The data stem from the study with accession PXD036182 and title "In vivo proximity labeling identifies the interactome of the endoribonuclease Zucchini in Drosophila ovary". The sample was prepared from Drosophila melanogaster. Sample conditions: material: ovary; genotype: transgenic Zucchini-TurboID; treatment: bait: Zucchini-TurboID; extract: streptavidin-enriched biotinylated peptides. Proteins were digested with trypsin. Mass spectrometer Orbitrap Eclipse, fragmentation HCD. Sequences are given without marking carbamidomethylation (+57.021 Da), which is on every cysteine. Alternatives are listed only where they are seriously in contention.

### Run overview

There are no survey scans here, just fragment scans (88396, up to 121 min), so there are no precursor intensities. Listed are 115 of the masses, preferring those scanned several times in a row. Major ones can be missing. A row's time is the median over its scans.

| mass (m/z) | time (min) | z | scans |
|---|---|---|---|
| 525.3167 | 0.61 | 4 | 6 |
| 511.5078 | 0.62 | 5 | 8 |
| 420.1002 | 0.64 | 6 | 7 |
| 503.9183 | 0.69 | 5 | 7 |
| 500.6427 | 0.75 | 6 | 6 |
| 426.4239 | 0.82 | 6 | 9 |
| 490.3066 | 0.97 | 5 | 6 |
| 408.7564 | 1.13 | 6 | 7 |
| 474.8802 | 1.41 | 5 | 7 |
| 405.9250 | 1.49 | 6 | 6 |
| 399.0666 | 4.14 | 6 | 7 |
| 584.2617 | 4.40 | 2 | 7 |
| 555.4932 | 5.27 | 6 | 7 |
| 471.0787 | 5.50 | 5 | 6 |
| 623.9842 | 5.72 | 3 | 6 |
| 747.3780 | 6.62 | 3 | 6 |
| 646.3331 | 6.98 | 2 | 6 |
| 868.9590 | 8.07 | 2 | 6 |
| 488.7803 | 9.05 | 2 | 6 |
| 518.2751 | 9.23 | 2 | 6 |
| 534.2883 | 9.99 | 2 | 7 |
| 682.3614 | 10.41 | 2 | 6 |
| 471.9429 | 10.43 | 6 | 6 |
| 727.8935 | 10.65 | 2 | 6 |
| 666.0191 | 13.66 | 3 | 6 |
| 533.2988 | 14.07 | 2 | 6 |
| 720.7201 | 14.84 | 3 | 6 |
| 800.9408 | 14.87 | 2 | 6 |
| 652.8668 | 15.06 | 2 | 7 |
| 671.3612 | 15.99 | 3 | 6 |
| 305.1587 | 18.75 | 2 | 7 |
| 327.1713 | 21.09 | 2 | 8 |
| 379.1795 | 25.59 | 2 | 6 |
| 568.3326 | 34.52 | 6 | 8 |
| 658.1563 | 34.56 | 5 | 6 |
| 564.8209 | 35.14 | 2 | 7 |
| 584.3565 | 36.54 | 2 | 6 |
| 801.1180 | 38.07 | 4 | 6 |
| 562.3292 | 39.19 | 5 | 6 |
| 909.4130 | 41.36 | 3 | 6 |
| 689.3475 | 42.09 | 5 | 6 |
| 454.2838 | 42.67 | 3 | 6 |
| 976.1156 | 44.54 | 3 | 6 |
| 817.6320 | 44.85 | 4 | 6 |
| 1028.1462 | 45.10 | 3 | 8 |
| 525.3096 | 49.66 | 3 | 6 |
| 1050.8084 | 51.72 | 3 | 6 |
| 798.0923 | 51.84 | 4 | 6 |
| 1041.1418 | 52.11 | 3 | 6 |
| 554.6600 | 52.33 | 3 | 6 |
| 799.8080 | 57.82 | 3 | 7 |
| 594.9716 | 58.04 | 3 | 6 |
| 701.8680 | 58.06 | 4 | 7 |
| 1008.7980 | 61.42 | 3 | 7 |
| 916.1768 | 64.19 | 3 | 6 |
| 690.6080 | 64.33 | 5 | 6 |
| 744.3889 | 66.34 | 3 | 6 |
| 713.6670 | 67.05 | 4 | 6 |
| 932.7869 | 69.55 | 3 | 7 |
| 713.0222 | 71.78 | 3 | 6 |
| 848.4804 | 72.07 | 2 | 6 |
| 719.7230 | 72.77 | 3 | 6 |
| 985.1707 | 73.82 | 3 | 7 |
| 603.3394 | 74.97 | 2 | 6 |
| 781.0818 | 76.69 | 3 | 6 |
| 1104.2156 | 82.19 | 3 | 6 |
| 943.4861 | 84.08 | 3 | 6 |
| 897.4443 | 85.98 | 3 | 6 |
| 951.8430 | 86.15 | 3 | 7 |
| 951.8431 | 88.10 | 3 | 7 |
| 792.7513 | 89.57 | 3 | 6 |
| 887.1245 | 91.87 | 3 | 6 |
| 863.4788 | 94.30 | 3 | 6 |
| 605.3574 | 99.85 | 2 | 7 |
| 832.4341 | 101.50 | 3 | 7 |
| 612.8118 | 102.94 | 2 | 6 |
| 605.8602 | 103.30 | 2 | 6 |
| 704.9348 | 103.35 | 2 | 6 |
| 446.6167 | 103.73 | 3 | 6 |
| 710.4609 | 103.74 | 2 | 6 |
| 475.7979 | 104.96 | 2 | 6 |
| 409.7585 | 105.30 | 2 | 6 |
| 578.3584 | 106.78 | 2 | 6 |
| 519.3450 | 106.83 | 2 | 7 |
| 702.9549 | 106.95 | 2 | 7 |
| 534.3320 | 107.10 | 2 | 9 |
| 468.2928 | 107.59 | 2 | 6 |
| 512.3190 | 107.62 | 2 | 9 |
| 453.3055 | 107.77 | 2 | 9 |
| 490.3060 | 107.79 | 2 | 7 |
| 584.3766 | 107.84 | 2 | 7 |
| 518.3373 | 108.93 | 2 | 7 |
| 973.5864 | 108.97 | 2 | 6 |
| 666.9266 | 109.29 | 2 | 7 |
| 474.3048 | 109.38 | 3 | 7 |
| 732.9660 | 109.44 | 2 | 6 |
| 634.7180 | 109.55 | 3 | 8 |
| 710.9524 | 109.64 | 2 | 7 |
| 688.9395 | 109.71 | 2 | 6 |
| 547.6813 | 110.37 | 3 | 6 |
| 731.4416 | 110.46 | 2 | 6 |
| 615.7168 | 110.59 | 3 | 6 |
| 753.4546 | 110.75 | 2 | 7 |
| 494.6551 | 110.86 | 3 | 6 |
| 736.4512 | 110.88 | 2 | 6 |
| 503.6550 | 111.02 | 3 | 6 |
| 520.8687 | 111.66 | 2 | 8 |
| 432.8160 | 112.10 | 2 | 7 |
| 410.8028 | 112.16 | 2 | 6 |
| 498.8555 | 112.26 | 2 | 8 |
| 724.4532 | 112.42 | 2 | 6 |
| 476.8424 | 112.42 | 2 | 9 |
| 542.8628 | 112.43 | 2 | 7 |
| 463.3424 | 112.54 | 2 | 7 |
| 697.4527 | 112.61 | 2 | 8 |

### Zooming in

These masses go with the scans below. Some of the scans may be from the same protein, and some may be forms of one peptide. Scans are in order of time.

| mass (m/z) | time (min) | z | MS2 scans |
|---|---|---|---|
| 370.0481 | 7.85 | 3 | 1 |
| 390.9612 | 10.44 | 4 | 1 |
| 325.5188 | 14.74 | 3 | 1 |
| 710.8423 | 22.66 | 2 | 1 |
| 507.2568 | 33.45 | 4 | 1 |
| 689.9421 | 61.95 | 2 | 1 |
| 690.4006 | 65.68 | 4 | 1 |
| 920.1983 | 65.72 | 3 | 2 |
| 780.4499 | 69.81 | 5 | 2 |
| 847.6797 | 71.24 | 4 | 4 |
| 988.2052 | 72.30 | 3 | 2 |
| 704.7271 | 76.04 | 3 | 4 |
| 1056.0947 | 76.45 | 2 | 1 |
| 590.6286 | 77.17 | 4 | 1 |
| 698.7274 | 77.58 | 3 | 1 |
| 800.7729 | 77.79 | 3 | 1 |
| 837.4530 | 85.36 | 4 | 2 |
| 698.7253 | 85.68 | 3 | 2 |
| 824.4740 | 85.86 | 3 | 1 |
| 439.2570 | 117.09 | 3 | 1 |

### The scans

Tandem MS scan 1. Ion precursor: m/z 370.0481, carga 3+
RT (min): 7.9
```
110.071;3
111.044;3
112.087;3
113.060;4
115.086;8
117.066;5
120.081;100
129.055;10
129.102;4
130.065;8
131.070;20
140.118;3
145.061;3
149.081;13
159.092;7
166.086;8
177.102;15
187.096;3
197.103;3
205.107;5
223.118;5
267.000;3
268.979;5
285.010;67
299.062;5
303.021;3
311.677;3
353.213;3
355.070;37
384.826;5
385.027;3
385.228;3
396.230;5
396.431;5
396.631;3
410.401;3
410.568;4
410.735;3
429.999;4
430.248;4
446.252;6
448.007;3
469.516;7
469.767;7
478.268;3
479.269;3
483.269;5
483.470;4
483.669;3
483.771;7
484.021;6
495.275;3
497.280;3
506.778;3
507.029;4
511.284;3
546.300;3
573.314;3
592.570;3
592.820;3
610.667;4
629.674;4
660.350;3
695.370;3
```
Peak identities: -
Peptide call: no confident match

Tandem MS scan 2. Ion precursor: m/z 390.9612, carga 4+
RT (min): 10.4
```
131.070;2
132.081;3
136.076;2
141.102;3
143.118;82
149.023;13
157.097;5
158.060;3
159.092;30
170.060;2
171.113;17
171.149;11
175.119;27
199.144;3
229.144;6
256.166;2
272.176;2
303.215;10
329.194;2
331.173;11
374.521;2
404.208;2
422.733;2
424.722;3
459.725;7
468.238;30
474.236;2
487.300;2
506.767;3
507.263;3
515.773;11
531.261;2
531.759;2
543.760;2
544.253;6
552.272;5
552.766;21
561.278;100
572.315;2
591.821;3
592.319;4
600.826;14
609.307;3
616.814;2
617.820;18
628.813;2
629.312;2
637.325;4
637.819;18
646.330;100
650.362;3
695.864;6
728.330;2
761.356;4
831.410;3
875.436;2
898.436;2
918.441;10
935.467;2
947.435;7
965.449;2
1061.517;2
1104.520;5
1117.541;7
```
Peak identities: -
Peptide call: unidentified

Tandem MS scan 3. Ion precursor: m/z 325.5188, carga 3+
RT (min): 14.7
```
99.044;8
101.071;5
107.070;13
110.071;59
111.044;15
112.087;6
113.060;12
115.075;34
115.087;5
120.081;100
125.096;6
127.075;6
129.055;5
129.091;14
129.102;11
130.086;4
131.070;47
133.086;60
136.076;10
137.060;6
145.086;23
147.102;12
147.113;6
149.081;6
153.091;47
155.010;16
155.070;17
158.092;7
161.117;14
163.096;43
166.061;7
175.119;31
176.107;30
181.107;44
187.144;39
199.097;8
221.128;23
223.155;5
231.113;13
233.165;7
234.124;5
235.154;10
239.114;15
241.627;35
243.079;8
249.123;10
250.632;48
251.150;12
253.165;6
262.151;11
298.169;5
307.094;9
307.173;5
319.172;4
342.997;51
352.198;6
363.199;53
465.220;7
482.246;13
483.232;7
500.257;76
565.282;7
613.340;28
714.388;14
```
Peak identities: 110.071: immonium H | 112.087: immonium R-NH3 | 120.081: immonium F | 158.092: y1-NH3 | 175.119: y1 | 233.165: a2 | 241.627: y4-H2O²⁺ | 250.632: y4²⁺ | 262.151: y2 | 298.169: y5-H2O²⁺ | 307.173: y5²⁺ | 352.198: TIH internal | 363.199: y3 | 482.246: y4-H2O | 483.232: y4-NH3 | 500.257: y4 | 613.340: y5 | 714.388: y6
Peptide call: IFTIHTSR
P(correct): 0.99
Lower-ranked matches: none in contention
Protein: 26S proteasome regulatory subunit 4 (Rpt2, P48601)

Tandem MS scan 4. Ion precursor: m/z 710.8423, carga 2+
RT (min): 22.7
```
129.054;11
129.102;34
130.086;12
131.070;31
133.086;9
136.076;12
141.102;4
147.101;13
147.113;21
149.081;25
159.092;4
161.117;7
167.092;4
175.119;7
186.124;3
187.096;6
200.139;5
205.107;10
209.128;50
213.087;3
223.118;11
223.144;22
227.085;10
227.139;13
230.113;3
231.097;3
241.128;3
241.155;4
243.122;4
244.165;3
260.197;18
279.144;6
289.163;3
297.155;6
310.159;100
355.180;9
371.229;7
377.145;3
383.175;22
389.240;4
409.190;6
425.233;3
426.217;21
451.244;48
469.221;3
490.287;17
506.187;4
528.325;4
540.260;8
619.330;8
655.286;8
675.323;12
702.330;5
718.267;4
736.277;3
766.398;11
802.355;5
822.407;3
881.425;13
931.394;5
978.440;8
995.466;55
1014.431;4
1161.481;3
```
Peak identities: -
Peptide call: unassigned

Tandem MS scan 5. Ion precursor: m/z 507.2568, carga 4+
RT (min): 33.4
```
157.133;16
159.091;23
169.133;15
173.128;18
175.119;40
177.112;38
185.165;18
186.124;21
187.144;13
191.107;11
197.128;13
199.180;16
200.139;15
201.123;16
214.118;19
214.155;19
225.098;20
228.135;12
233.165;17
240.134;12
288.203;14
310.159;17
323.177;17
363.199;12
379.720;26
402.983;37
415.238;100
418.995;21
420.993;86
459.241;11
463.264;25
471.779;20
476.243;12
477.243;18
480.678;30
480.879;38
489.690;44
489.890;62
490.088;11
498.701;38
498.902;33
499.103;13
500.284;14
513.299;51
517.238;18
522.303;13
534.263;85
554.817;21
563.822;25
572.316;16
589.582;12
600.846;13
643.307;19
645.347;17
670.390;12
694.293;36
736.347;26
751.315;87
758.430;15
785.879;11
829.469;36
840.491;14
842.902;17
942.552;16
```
Peak identities: 175.119: y1 | 225.098: b2 | 323.177: b6²⁺ | 363.199: y3 | 379.720: b7²⁺ | 415.238: b8²⁺ | 471.779: b9²⁺ | 477.243: y4 | 513.299: b10-H2O²⁺ | 517.238: y5-NH3 | 522.303: b10²⁺ | 534.263: y5 | 563.822: b11-H2O²⁺ | 645.347: b6 | 694.293: y6 | 751.315: y7 | 758.430: b7 | 829.469: b8 | 942.552: b9
Peptide call: SHGIHLLAITTMGCGNTSR
P(correct): 0.99
Lower-ranked matches: none in contention
Protein: RE18811p (Dmel\CG12177, Q9VYA1)

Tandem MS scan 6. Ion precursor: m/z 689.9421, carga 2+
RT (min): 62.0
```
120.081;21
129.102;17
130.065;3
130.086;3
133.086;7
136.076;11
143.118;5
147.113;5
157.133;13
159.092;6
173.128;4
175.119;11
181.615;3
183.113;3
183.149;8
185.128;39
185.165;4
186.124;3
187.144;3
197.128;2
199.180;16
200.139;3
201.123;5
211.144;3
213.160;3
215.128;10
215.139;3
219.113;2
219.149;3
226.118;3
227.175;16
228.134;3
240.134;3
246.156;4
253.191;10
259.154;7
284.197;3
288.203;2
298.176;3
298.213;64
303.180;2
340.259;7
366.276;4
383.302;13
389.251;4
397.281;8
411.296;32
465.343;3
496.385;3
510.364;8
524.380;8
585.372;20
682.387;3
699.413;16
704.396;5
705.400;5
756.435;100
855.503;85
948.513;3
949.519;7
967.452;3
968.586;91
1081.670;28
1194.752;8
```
Peak identities: 157.133: a2 | 173.128: VT-CO internal | 175.119: y1 | 183.113: VT-H2O internal | 185.128: b2 | 185.165: LV-CO internal | 187.144: TL-CO internal | 197.128: PV internal | 199.180: LL-CO internal | 201.123: VT internal | 213.160: LV internal | 215.139: TL internal | 227.175: LL internal | 288.203: y2 | 298.176: PVT internal | 298.213: b3 | 340.259: LLI internal | 383.302: a4 | 389.251: y3 | 411.296: b4 | 496.385: a5 | 524.380: b5 | 585.372: y5 | 682.387: y6-NH3 | 699.413: y6 | 756.435: y7 | 855.503: y8 | 968.586: y9 | 1081.670: y10 | 1194.752: y11
Peptide call: ALLILVGNPVTLR
P(correct): 0.99
Lower-ranked matches: none in contention
Protein: LD34829p (Mov10, Q8MRI1)

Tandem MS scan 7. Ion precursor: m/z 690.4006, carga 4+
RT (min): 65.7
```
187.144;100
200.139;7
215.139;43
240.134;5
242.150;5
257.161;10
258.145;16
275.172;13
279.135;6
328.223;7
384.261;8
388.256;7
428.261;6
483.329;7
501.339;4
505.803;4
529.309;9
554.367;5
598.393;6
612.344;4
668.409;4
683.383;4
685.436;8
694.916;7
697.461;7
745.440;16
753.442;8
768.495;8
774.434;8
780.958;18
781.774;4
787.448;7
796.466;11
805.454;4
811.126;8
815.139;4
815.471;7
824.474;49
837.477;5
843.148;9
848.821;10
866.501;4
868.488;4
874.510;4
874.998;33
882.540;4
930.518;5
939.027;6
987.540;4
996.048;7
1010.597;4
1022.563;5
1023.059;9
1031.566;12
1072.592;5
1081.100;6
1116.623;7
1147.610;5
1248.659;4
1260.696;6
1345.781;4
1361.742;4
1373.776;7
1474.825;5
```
Peak identities: 187.144: a2 | 200.139: AK internal | 215.139: b2 | 242.150: IQ internal | 257.161: y2-H2O | 258.145: y2-NH3 | 275.172: y2 | 328.223: b3 | 384.261: LAKA internal | 388.256: y3 | 483.329: y4-H2O | 501.339: y4 | 505.803: b10²⁺ | 598.393: b6 | 694.916: y12²⁺ | 697.461: b7 | 745.440: y13²⁺ | 768.495: b8 | 774.434: y7 | 780.958: y14²⁺ | 787.448: y22³⁺ | 811.126: y23³⁺ | 815.471: y15-H2O²⁺ | 824.474: y15²⁺ | 848.821: y24³⁺ | 874.998: y16²⁺ | 882.540: b9 | 930.518: y17-NH3²⁺ | 939.027: y17²⁺ | 987.540: y18-NH3²⁺ | 996.048: y18²⁺ | 1010.597: b10 | 1022.563: y19-H2O²⁺ | 1023.059: y19-NH3²⁺ | 1031.566: y19²⁺ | 1072.592: y20-NH3²⁺ | 1081.100: y20²⁺ | 1116.623: y21²⁺
Peptide call: TLLAKAVANQTSATFLRVVGSELIQK
P(correct): 0.99
Lower-ranked matches: none in contention
Protein: 26S proteasome regulatory subunit 4 (Rpt2, P48601)

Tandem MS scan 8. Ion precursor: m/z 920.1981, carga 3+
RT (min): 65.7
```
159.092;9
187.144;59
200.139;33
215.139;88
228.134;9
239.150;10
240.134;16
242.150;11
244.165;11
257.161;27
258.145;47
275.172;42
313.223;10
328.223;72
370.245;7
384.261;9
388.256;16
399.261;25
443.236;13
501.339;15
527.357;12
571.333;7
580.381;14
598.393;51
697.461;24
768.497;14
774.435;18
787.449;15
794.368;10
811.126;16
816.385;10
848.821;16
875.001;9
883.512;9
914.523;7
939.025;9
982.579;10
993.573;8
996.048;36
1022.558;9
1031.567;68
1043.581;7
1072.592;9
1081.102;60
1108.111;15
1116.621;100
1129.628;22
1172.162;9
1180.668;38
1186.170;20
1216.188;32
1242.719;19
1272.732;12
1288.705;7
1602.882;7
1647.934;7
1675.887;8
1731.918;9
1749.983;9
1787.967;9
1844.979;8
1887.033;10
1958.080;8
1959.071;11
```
Same neutral mass as scan 7, at another charge and at about the same time. Shared peaks include that scan's y16²⁺, y17²⁺, y18²⁺, y19²⁺, y20²⁺, y21²⁺, y23³⁺ and y24³⁺.
Peak identities: 187.144: a2 | 200.139: AK internal | 215.139: b2 | 242.150: IQ internal | 257.161: y2-H2O | 258.145: y2-NH3 | 275.172: y2 | 313.223: LAK internal | 328.223: b3 | 370.245: y3-H2O | 384.261: LAKA internal | 388.256: y3 | 399.261: b4 | 501.339: y4 | 527.357: b5 | 580.381: b6-H2O | 598.393: b6 | 697.461: b7 | 768.497: b8 | 774.435: y7 | 811.126: y23³⁺ | 848.821: y24³⁺ | 875.001: y16²⁺ | 914.523: prec-NH3³⁺ | 939.025: y17²⁺ | 993.573: b10-NH3 | 996.048: y18²⁺ | 1022.558: y19-H2O²⁺ | 1031.567: y19²⁺ | 1072.592: y20-NH3²⁺ | 1081.102: y20²⁺ | 1108.111: y21-NH3²⁺ | 1116.621: y21²⁺ | 1129.628: b22²⁺ | 1172.162: y22-NH3²⁺ | 1180.668: y22²⁺ | 1186.170: b23²⁺ | 1216.188: y23²⁺ | 1242.719: b24²⁺ | 1272.732: y24²⁺ | 1647.934: y15
Peptide call: TLLAKAVANQTSATFLRVVGSELIQK
P(correct): 0.99
Lower-ranked matches: none in contention
Protein: 26S proteasome regulatory subunit 4 (Rpt2, P48601)
Probably co-isolated: LTTNKEFLEKGSLEIVYVDYENIVNVVKPGNR, charge 4, m/z 920.99; its peaks: 443.236: y4 | 571.333: y5 | 883.512: y8 | 982.579: y9

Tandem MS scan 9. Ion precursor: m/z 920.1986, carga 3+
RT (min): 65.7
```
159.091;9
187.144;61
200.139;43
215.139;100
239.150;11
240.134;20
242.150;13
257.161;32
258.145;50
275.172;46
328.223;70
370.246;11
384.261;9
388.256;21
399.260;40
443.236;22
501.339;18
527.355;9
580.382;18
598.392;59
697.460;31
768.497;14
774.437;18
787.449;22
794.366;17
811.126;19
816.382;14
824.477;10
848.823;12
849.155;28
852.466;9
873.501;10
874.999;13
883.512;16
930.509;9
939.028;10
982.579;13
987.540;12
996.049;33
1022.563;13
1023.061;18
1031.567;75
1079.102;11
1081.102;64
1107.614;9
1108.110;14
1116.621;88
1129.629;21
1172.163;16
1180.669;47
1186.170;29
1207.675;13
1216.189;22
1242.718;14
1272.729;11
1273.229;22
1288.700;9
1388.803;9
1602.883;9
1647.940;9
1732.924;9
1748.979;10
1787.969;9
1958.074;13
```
The same neutral mass as scan 7, in a different charge state and at about the same time. The peaks in common include that scan's y16²⁺, y17²⁺, y18²⁺, y19²⁺, y20²⁺, y21²⁺, y23³⁺ and y24³⁺.
Peak identities: 187.144: a2 | 200.139: AK internal | 215.139: b2 | 242.150: IQ internal | 257.161: y2-H2O | 258.145: y2-NH3 | 275.172: y2 | 328.223: b3 | 370.246: y3-H2O | 384.261: LAKA internal | 388.256: y3 | 399.260: b4 | 501.339: y4 | 527.355: b5 | 580.382: b6-H2O | 598.392: b6 | 697.460: b7 | 768.497: b8 | 774.437: y7 | 811.126: y23³⁺ | 824.477: y15²⁺ | 848.823: y24³⁺ | 849.155: y24³⁺ M+1 | 873.501: y8 | 874.999: y16²⁺ | 930.509: y17-NH3²⁺ | 939.028: y17²⁺ | 987.540: y18-NH3²⁺ | 996.049: y18²⁺ | 1022.563: y19-H2O²⁺ | 1023.061: y19-NH3²⁺ | 1031.567: y19²⁺ | 1081.102: y20²⁺ | 1107.614: y21-H2O²⁺ | 1108.110: y21-NH3²⁺ | 1116.621: y21²⁺ | 1129.629: b22²⁺ | 1172.163: y22-NH3²⁺ | 1180.669: y22²⁺ | 1186.170: b23²⁺ | 1207.675: y23-NH3²⁺ | 1216.189: y23²⁺ | 1242.718: b24²⁺ | 1272.729: y24²⁺ | 1273.229: y24²⁺ M+1 | 1647.940: y15 | 1748.979: y16
Peptide call: TLLAKAVANQTSATFLRVVGSELIQK
P(correct): 0.99
Lower-ranked matches: none in contention
Protein: 26S proteasome regulatory subunit 4 (Rpt2, P48601)

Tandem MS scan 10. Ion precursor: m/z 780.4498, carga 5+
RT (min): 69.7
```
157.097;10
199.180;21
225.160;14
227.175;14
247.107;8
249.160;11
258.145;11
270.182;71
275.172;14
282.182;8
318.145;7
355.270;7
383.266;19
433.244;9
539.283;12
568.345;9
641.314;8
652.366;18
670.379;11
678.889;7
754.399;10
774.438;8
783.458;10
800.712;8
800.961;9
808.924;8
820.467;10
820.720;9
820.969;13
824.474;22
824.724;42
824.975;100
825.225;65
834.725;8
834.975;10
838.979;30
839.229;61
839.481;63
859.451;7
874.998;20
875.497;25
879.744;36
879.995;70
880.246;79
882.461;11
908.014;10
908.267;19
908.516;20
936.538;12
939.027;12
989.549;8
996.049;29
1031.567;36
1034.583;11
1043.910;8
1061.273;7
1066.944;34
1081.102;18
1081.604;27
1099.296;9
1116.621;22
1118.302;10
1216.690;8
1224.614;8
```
Compared with scan 9, the neutral mass is about 1139.64 Da heavier. Shared peaks include that scan's y7, y15²⁺, y16²⁺, y17²⁺, y18²⁺, y19²⁺, y20²⁺ and y21²⁺.
Peak identities: 157.097: b2 | 258.145: y2-NH3 | 270.182: b3 | 275.172: y2 | 318.145: YGP internal | 355.270: a4 | 383.266: b4 | 433.244: ATFL internal | 774.438: y7 | 824.474: y15²⁺ | 874.998: y16²⁺ | 875.497: y16²⁺ M+1 | 939.027: y17²⁺ | 996.049: y18²⁺ | 1031.567: y19²⁺ | 1061.273: b32³⁺ | 1066.944: y31³⁺ | 1081.102: y20²⁺ | 1081.604: y20²⁺ M+1 | 1099.296: y32³⁺ | 1116.621: y21²⁺ | 1118.302: y33³⁺
Peptide call: GVILYGPPGTGKTLLAKAVANQTSATFLRVVGSELIQK
P(correct): 0.90
Lower-ranked matches: none in contention
Protein: 26S proteasome regulatory subunit 4 (Rpt2, P48601)

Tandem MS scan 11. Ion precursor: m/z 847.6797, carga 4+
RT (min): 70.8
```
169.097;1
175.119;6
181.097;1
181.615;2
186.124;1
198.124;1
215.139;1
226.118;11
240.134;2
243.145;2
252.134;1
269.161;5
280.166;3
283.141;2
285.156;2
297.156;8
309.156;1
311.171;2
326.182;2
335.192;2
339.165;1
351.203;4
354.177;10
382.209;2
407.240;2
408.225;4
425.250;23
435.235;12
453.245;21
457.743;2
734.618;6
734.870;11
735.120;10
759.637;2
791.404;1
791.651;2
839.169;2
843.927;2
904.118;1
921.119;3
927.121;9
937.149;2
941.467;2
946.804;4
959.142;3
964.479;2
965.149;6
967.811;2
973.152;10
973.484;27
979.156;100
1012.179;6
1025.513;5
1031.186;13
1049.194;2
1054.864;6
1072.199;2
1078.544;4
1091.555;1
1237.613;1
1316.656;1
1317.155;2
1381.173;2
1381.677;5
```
Peak identities: 175.119: y1 | 941.467: b19²⁺
Peptide call: LGALGFLSTNSSETKGNFGFLDQVMALEWVR
P(correct): 0.25
Lower-ranked matches: PTTTTPRSTTTTSTSRPTTTTPRSTTTTTTSR selected as M+1 (0.20); anything else (0.55)
More than one sequence is compatible with the scan.
Protein: Carboxylic ester hydrolase (Dmel\CG3841, Q9VLA4), if the peptide is right

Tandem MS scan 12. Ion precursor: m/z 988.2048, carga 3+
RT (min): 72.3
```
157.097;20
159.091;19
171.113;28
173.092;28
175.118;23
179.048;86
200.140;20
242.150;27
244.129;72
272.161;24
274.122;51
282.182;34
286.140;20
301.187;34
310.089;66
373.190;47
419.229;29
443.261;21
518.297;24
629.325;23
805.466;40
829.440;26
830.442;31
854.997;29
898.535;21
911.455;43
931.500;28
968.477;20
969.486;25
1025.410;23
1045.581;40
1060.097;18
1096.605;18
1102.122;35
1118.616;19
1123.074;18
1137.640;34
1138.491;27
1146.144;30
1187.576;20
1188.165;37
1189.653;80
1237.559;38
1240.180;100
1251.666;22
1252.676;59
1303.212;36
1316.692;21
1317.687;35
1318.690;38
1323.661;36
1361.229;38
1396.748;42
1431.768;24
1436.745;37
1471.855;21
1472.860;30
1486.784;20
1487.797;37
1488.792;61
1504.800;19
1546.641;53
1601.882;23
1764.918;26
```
Peak identities: 171.113: b2 | 242.150: b3 | 244.129: VGS internal | 301.187: y3 | 931.500: y26³⁺ | 1060.097: y19²⁺ | 1118.616: y10 | 1146.144: y21²⁺ | 1189.653: y22²⁺ | 1240.180: y23²⁺ | 1361.229: y25²⁺ | 1396.748: y26²⁺ | 1486.784: y14-H2O | 1504.800: y14
Peptide call: AVANQTSATFLRVVGSELIQKYLGDGPK
P(correct): 0.90
Lower-ranked matches: none in contention
Protein: 26S proteasome regulatory subunit 4 (Rpt2, P48601)
Probably co-isolated: VGEATETALIVLAEKLNSFSVNKSGLDR, charge 3, m/z 987.87; its peaks: 157.097: b2 | 175.118: y1 | 286.140: b3 | 1323.661: y12 | 1436.745: y13 | 1764.918: y16

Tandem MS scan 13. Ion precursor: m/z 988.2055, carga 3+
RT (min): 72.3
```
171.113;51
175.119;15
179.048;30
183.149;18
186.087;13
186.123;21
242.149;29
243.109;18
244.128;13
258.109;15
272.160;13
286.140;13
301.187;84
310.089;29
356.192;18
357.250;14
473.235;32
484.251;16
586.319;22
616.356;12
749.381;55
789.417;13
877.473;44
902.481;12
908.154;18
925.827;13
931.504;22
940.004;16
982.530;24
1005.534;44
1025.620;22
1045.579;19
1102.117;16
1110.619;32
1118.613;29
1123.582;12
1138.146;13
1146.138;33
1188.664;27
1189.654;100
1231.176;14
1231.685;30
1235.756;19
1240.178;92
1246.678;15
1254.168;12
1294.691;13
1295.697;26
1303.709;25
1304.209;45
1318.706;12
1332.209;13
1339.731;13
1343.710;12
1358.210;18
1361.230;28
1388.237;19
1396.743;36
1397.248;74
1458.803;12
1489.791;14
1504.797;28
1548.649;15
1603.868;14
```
The same precursor as scan 12 and at about the same time. The peaks in common include that scan's y10, y14, y21²⁺, y22²⁺, y23²⁺, y25²⁺, y26²⁺ and y26³⁺.
Peak identities: 171.113: b2 | 186.087: AN internal | 242.149: b3 | 243.109: NQ internal | 244.128: VGS internal | 286.140: LGD internal | 301.187: y3 | 356.192: b4 | 473.235: y5 | 484.251: b5 | 586.319: y6 | 616.356: y11²⁺ | 749.381: y7 | 877.473: y8 | 931.504: y26³⁺ | 982.530: prec-NH3³⁺ | 1005.534: y9 | 1102.117: y20-NH3²⁺ | 1110.619: y20²⁺ | 1118.613: y10 | 1146.138: y21²⁺ | 1189.654: y22²⁺ | 1231.176: y23-H2O²⁺ | 1231.685: y23-H2O²⁺ M+1 | 1240.178: y23²⁺ | 1295.697: y24-NH3²⁺ | 1304.209: y24²⁺ | 1343.710: y12-NH3 | 1361.230: y25²⁺ | 1388.237: y26-NH3²⁺ | 1396.743: y26²⁺ | 1397.248: y26²⁺ M+1 | 1458.803: b14 | 1504.797: y14 | 1603.868: y15
Peptide call: AVANQTSATFLRVVGSELIQKYLGDGPK
P(correct): 0.99
Lower-ranked matches: none in contention
Protein: 26S proteasome regulatory subunit 4 (Rpt2, P48601)

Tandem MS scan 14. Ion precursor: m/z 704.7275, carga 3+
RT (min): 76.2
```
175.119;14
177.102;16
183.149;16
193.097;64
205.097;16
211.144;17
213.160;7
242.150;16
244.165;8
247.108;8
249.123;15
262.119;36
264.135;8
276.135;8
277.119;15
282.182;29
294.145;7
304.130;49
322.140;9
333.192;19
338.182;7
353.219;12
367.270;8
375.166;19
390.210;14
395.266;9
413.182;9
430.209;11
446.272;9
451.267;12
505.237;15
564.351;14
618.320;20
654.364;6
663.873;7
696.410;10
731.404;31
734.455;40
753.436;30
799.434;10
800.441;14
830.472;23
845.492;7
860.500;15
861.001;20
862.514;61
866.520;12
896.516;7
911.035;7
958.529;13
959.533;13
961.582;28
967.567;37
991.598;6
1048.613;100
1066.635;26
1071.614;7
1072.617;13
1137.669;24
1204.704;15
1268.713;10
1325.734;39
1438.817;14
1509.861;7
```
Peak identities: 175.119: y1 | 264.135: a2 | 390.210: y3 | 505.237: y4 | 618.320: y5 | 731.404: y6 | 799.434: b7 | 830.472: y7 | 911.035: y16²⁺ | 958.529: y8 | 959.533: y8 M+1 | 1071.614: y9
Peptide call: QYPPISLLQ[Deamidated]LQVLIDTNR
P(correct): 0.95
Lower-ranked matches: none in contention
Protein: Large ribosomal subunit protein uL15m (mRpL15, Q8T9L3)

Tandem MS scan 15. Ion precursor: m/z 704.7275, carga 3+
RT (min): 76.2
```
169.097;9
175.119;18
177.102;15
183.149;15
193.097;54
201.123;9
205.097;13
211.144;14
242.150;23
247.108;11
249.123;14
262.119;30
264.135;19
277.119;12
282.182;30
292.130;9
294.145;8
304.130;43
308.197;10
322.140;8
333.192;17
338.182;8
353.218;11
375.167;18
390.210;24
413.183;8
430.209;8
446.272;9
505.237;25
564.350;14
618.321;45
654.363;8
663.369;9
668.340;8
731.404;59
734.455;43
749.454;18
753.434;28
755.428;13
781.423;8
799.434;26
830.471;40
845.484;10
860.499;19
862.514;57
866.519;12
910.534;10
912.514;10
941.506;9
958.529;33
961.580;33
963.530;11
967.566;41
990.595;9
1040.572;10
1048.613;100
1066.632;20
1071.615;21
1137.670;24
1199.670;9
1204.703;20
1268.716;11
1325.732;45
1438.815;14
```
Peak identities: 175.119: y1 | 264.135: a2 | 292.130: b2 | 308.197: PPI internal | 390.210: y3 | 505.237: y4 | 618.321: y5 | 668.340: b6-H2O | 731.404: y6 | 781.423: b7-H2O | 799.434: b7 | 830.471: y7 | 910.534: y16²⁺ | 912.514: b8 | 941.506: y8-NH3 | 958.529: y8 | 1040.572: b9 | 1071.615: y9 | 1199.670: y10
Peptide call: QYPPISLLQLQVLIDTNR selected as M+1
P(correct): 0.70
Lower-ranked matches: QYPPISLLQ[Deamidated]LQVLIDTNR (0.15)
The 1 Da shift has two readings: isotope or deamidation.
Protein: Large ribosomal subunit protein uL15m (mRpL15, Q8T9L3)

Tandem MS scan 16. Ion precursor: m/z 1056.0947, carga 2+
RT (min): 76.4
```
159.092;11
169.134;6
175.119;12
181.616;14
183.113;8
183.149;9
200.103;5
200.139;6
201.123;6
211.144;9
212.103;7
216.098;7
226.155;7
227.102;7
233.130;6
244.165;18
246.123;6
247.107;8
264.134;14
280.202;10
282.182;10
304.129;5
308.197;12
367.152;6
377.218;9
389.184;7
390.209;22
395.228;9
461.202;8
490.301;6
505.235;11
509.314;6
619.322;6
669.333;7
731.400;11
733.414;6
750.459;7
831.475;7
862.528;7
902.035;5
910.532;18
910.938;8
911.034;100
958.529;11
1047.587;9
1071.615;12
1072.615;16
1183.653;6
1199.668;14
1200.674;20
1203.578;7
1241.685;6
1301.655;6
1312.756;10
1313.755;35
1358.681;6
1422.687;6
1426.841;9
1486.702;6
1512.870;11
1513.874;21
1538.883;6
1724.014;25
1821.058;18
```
Relative to scan 14, the neutral mass is about 0.99 Da lighter. Recurring here: scan 14's y1, y3, y4, y6, y8 and y9. Moved by the same mass, divided by the ion's charge: scan 14's y16²⁺ to 910.532.
Peak identities: 175.119: y1 | 264.134: a2 | 308.197: PPI internal | 389.184: b3 | 390.209: y3 | 395.228: PPIS internal | 505.235: y4 | 731.400: y6 | 910.532: y16²⁺ | 958.529: y8 | 1047.587: prec-NH3²⁺ | 1071.615: y9 | 1072.615: y9 M+1 | 1199.668: y10 | 1200.674: y10 M+1 | 1312.756: y11 | 1512.870: y13
Peptide call: QYPPISLLQLQVLIDTNR
P(correct): 0.99
Lower-ranked matches: none in contention
Protein: Large ribosomal subunit protein uL15m (mRpL15, Q8T9L3)

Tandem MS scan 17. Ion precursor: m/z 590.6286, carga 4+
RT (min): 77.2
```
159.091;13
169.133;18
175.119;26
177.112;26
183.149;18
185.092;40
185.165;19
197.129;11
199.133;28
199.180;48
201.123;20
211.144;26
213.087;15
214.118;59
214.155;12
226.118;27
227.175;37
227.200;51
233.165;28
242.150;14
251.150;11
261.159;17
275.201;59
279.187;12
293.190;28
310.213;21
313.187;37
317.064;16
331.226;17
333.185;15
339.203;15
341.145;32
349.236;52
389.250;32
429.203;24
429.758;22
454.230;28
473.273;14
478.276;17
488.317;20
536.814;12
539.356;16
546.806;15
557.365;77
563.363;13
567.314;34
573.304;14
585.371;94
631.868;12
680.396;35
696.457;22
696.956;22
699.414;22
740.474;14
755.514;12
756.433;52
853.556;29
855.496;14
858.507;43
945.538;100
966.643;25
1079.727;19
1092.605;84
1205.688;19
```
Relative to scan 6, this peptide measures about 980.62 Da heavier. Shared peaks include scan 6's y1, y3, y5, y6, y7 and y8.
Peak identities: 175.119: y1 | 214.118: b2 | 293.190: y5²⁺ | 313.187: b3 | 389.250: y3 | 488.317: y4 | 539.356: b5 | 585.371: y5 | 696.457: b13²⁺ | 696.956: b13²⁺ M+1 | 699.414: y6 | 756.433: y7 | 855.496: y8
Peptide call: VNVLLSRAKALLILVGNPVTLR
P(correct): 0.99
Lower-ranked matches: none in contention
Protein: LD34829p (Mov10, Q8MRI1)

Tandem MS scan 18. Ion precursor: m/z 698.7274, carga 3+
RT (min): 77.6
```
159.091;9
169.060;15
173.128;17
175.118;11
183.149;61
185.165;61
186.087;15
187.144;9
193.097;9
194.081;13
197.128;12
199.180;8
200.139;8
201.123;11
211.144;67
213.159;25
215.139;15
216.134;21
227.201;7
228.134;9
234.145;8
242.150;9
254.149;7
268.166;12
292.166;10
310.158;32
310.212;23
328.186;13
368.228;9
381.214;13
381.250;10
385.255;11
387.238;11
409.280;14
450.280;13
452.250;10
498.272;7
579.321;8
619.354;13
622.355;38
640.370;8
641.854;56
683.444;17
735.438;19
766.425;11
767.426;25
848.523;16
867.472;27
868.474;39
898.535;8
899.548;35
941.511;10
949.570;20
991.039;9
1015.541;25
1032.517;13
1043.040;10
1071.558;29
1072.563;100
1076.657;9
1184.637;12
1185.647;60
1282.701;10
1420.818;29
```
Peak identities: 185.165: a2 | 213.159: b2 | 216.134: y2-H2O | 234.145: y2 | 242.150: GLA internal | 328.186: b3 | 381.214: y3 | 452.250: y4 | 622.355: y6 | 735.438: y7 | 848.523: y8 | 941.511: y17²⁺ | 949.570: y9 | 991.039: y18²⁺ | 1032.517: b9 | 1420.818: y13
Peptide call: IVDMSKPFNITLLGLAFSK
P(correct): 0.99
Lower-ranked matches: none in contention
Protein: DNA polymerase iota (PolI, Q9VHV1)
Probably co-isolated: LPLGFTFSFPLR, charge 2, m/z 697.90; its peaks: 175.118: y1 | 211.144: b2 | 381.250: b4 | 385.255: y3 | 619.354: y5 | 766.425: y6 | 867.472: y7 | 1071.558: y9 | 1184.637: y10

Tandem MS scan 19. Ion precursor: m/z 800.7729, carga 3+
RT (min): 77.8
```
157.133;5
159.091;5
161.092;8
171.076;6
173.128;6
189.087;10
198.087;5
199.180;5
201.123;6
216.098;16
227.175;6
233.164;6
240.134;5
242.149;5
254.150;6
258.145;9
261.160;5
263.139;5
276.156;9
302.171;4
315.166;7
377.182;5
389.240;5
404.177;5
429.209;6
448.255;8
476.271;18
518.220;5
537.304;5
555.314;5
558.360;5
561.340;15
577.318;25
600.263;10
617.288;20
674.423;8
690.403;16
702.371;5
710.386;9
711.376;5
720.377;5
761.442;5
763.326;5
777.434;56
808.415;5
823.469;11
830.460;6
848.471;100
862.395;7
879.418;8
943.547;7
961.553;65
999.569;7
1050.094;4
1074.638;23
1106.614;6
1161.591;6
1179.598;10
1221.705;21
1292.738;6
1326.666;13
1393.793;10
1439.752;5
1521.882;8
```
Peak identities: 161.092: a2 | 171.076: b2-H2O | 173.128: SL-CO internal | 189.087: b2 | 198.087: TN-H2O internal | 199.180: LI-CO internal | 201.123: SL internal | 216.098: TN internal | 227.175: LI internal | 233.164: FL-CO internal | 258.145: y2-H2O | 261.160: FL internal | 263.139: VY internal | 276.156: y2 | 302.171: SLT internal | 315.166: TNV internal | 377.182: NVY internal | 389.240: y3 | 404.177: b4 | 429.209: NTNV internal | 448.255: KTAF internal | 476.271: y4 | 518.220: b5 | 577.318: y5 | 600.263: b6-NH3 | 617.288: b6 | 690.403: y6 | 711.376: b13-H2O²⁺ | 720.377: b13²⁺ | 761.442: y14²⁺ | 763.326: b7-NH3 | 777.434: y7 | 830.460: y8-H2O | 848.471: y8 | 862.395: b8-NH3 | 879.418: b8 | 943.547: y9-H2O | 961.553: y9 | 1074.638: y10 | 1106.614: y20²⁺ | 1161.591: b11-H2O | 1179.598: b11 | 1221.705: y11 | 1292.738: y12 | 1326.666: b12 | 1393.793: y13 | 1439.752: b13 | 1521.882: y14
Peptide call: STNTNVYVKTAFLIASLTSIEK
P(correct): 0.99
Lower-ranked matches: none in contention
Protein: LD28549p (Dmel\CG10973, Q95RI2)

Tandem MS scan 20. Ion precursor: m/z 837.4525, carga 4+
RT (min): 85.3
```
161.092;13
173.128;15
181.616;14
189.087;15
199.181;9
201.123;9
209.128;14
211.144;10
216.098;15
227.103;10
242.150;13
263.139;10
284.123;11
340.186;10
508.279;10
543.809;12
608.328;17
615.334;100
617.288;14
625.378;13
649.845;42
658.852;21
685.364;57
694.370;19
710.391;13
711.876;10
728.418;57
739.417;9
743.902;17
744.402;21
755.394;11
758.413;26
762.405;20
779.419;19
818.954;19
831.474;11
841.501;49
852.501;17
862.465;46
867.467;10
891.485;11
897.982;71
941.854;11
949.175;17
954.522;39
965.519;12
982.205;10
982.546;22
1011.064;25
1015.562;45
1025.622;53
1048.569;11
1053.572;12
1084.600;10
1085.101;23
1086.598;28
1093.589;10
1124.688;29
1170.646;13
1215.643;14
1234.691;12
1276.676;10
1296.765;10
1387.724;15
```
Against scan 19, the neutral mass is about 946.48 Da heavier. Shared peaks include that scan's b2 and b6. Moved by the same mass, divided by the ion's charge: scan 19's y14²⁺ to 1234.691 (y22²⁺ here).
Peak identities: 161.092: a2 | 189.087: b2 | 508.279: y4 | 617.288: b6 | 711.876: y12²⁺ | 762.405: y13²⁺ | 818.954: y14²⁺ | 862.465: y15²⁺ | 897.982: y16²⁺ | 954.522: y17²⁺ | 1011.064: y18²⁺ | 1015.562: y27³⁺ | 1053.572: y28³⁺ | 1084.600: y19²⁺ | 1085.101: y19²⁺ M+1 | 1093.589: y9 | 1170.646: y21²⁺ | 1234.691: y22²⁺
Peptide call: STNTNVYVKTAFLIASLTSIEKSVRDDFVK
P(correct): 0.99
Lower-ranked matches: none in contention
Protein: LD28549p (Dmel\CG10973, Q95RI2)
Probably co-isolated: AGQRIVNLYAETAVALLLPELEK, charge 3, m/z 837.81; its peaks: 615.334: y5 | 625.378: b6 | 728.418: y6 | 739.417: b7 | 841.501: y7 | 852.501: b8 | 1025.622: y9 | 1086.598: b10 | 1124.688: y10 | 1215.643: b11 | 1387.724: b13

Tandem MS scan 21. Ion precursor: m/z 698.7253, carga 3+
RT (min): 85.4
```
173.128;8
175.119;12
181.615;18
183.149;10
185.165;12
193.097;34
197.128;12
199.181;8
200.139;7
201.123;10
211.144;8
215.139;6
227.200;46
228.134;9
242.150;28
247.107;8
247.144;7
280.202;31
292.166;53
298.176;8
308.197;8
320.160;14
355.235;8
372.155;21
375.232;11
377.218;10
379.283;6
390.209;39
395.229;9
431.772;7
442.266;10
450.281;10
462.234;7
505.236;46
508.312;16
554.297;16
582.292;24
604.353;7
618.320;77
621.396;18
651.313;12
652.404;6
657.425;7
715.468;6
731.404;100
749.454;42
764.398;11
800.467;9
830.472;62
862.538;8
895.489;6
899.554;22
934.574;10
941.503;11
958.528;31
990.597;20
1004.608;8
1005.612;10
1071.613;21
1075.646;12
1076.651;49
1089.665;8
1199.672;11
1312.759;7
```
Against scan 16, the neutral mass is about 17.02 Da lighter. Shared peaks include scan 16's y1, y3, y4, y6, y8, y9, y10 and y11. Moved by the same mass: that scan's b3 to 372.155.
Peak identities: 173.128: IS-CO internal | 175.119: y1 | 183.149: PI-CO internal | 200.139: QV-CO internal | 201.123: IS internal | 211.144: PI internal | 228.134: QV internal | 242.150: LQ internal | 247.107: a2 | 298.176: PIS internal | 308.197: PPI internal | 355.235: LLQ internal | 372.155: b3 | 390.209: y3 | 395.229: PPIS internal | 442.266: SLLQ internal | 505.236: y4 | 508.312: PPISL internal | 554.297: a5 | 582.292: b5 | 618.320: y5 | 621.396: PPISLL internal | 651.313: b6-H2O | 652.404: PISLLQ internal | 731.404: y6 | 764.398: b7-H2O | 830.472: y7 | 895.489: b8 | 941.503: y8-NH3 | 958.528: y8 | 1071.613: y9 | 1199.672: y10 | 1312.759: y11
Peptide call: [Gln->pyro-Glu]-QYPPISLLQLQVLIDTNR
P(correct): 0.99
Lower-ranked matches: none in contention
Protein: Large ribosomal subunit protein uL15m (mRpL15, Q8T9L3)

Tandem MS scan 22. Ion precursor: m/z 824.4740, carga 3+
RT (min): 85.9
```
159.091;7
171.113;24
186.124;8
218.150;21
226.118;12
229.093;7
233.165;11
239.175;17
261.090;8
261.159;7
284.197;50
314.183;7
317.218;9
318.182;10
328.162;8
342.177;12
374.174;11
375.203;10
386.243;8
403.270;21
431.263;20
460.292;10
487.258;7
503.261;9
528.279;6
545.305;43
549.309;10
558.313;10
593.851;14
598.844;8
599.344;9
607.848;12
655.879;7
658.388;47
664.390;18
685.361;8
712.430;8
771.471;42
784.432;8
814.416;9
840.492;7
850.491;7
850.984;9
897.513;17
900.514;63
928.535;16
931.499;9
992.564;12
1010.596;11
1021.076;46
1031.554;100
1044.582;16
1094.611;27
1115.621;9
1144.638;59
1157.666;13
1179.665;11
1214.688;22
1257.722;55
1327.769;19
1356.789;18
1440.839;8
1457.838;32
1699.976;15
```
Peak identities: -
Peptide call: no reliable match

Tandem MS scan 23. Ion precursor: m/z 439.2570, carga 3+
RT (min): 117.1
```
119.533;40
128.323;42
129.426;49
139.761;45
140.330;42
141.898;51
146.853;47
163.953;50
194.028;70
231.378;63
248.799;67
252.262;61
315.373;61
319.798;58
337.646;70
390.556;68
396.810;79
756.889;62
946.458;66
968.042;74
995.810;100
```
Peak identities: -
Peptide call: no peptide assigned

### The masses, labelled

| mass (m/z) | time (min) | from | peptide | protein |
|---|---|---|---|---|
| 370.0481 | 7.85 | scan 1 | unassigned | - |
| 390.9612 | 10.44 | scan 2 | unassigned | - |
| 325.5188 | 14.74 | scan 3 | IFTIHTSR | Rpt2 |
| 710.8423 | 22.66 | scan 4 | unassigned | - |
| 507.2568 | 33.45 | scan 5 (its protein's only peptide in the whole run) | SHGIHLLAITTMGCGNTSR | RE18811p (Q9VYA1) (rests on one peptide) |
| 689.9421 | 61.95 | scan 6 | ALLILVGNPVTLR | Mov10 |
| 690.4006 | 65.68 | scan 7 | TLLAKAVANQTSATFLRVVGSELIQK | Rpt2 |
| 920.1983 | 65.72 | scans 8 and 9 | TLLAKAVANQTSATFLRVVGSELIQK | Rpt2 |
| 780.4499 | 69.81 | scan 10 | GVILYGPPGTGKTLLAKAVANQTSATFLRVVGSELIQK | Rpt2 |
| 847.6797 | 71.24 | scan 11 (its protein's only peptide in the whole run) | LGALGFLSTNSSETKGNFGFLDQVMALEWVR (only a guess) | Carboxylic ester hydrolase (Q9VLA4), if the peptide is right (rests on one peptide) |
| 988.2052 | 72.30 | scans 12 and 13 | AVANQTSATFLRVVGSELIQKYLGDGPK | Rpt2 |
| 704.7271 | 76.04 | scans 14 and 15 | QYPPISLLQ[Deamidated]LQVLIDTNR | mRpL15 |
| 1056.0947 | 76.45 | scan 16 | QYPPISLLQLQVLIDTNR | mRpL15 |
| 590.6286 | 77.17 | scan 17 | VNVLLSRAKALLILVGNPVTLR | Mov10 |
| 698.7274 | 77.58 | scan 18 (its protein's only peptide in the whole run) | IVDMSKPFNITLLGLAFSK | PolI (rests on one peptide) |
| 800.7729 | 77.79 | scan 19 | STNTNVYVKTAFLIASLTSIEK | LD28549p (Q95RI2) |
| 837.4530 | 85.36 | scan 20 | STNTNVYVKTAFLIASLTSIEKSVRDDFVK | LD28549p (Q95RI2) |
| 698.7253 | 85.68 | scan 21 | [Gln->pyro-Glu]-QYPPISLLQLQVLIDTNR | mRpL15 |
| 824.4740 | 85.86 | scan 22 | unassigned | - |
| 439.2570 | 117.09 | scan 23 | unassigned | - |

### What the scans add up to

- Scans 3, 7, 8, 9, 10, 12 and 13: 4 peptides of 26S proteasome regulatory subunit 4 (Rpt2, P48601). These scans cover residues 220-264 and 363-370 of its 439 residues.
- Scans 6 and 17: 2 peptides of LD34829p (Mov10, Q8MRI1). These scans cover residues 709-730 of its 825 residues.
- Scans 19 and 20: 2 peptides of LD28549p (Dmel\CG10973, Q95RI2). These scans cover residues 196-225 of its 306 residues.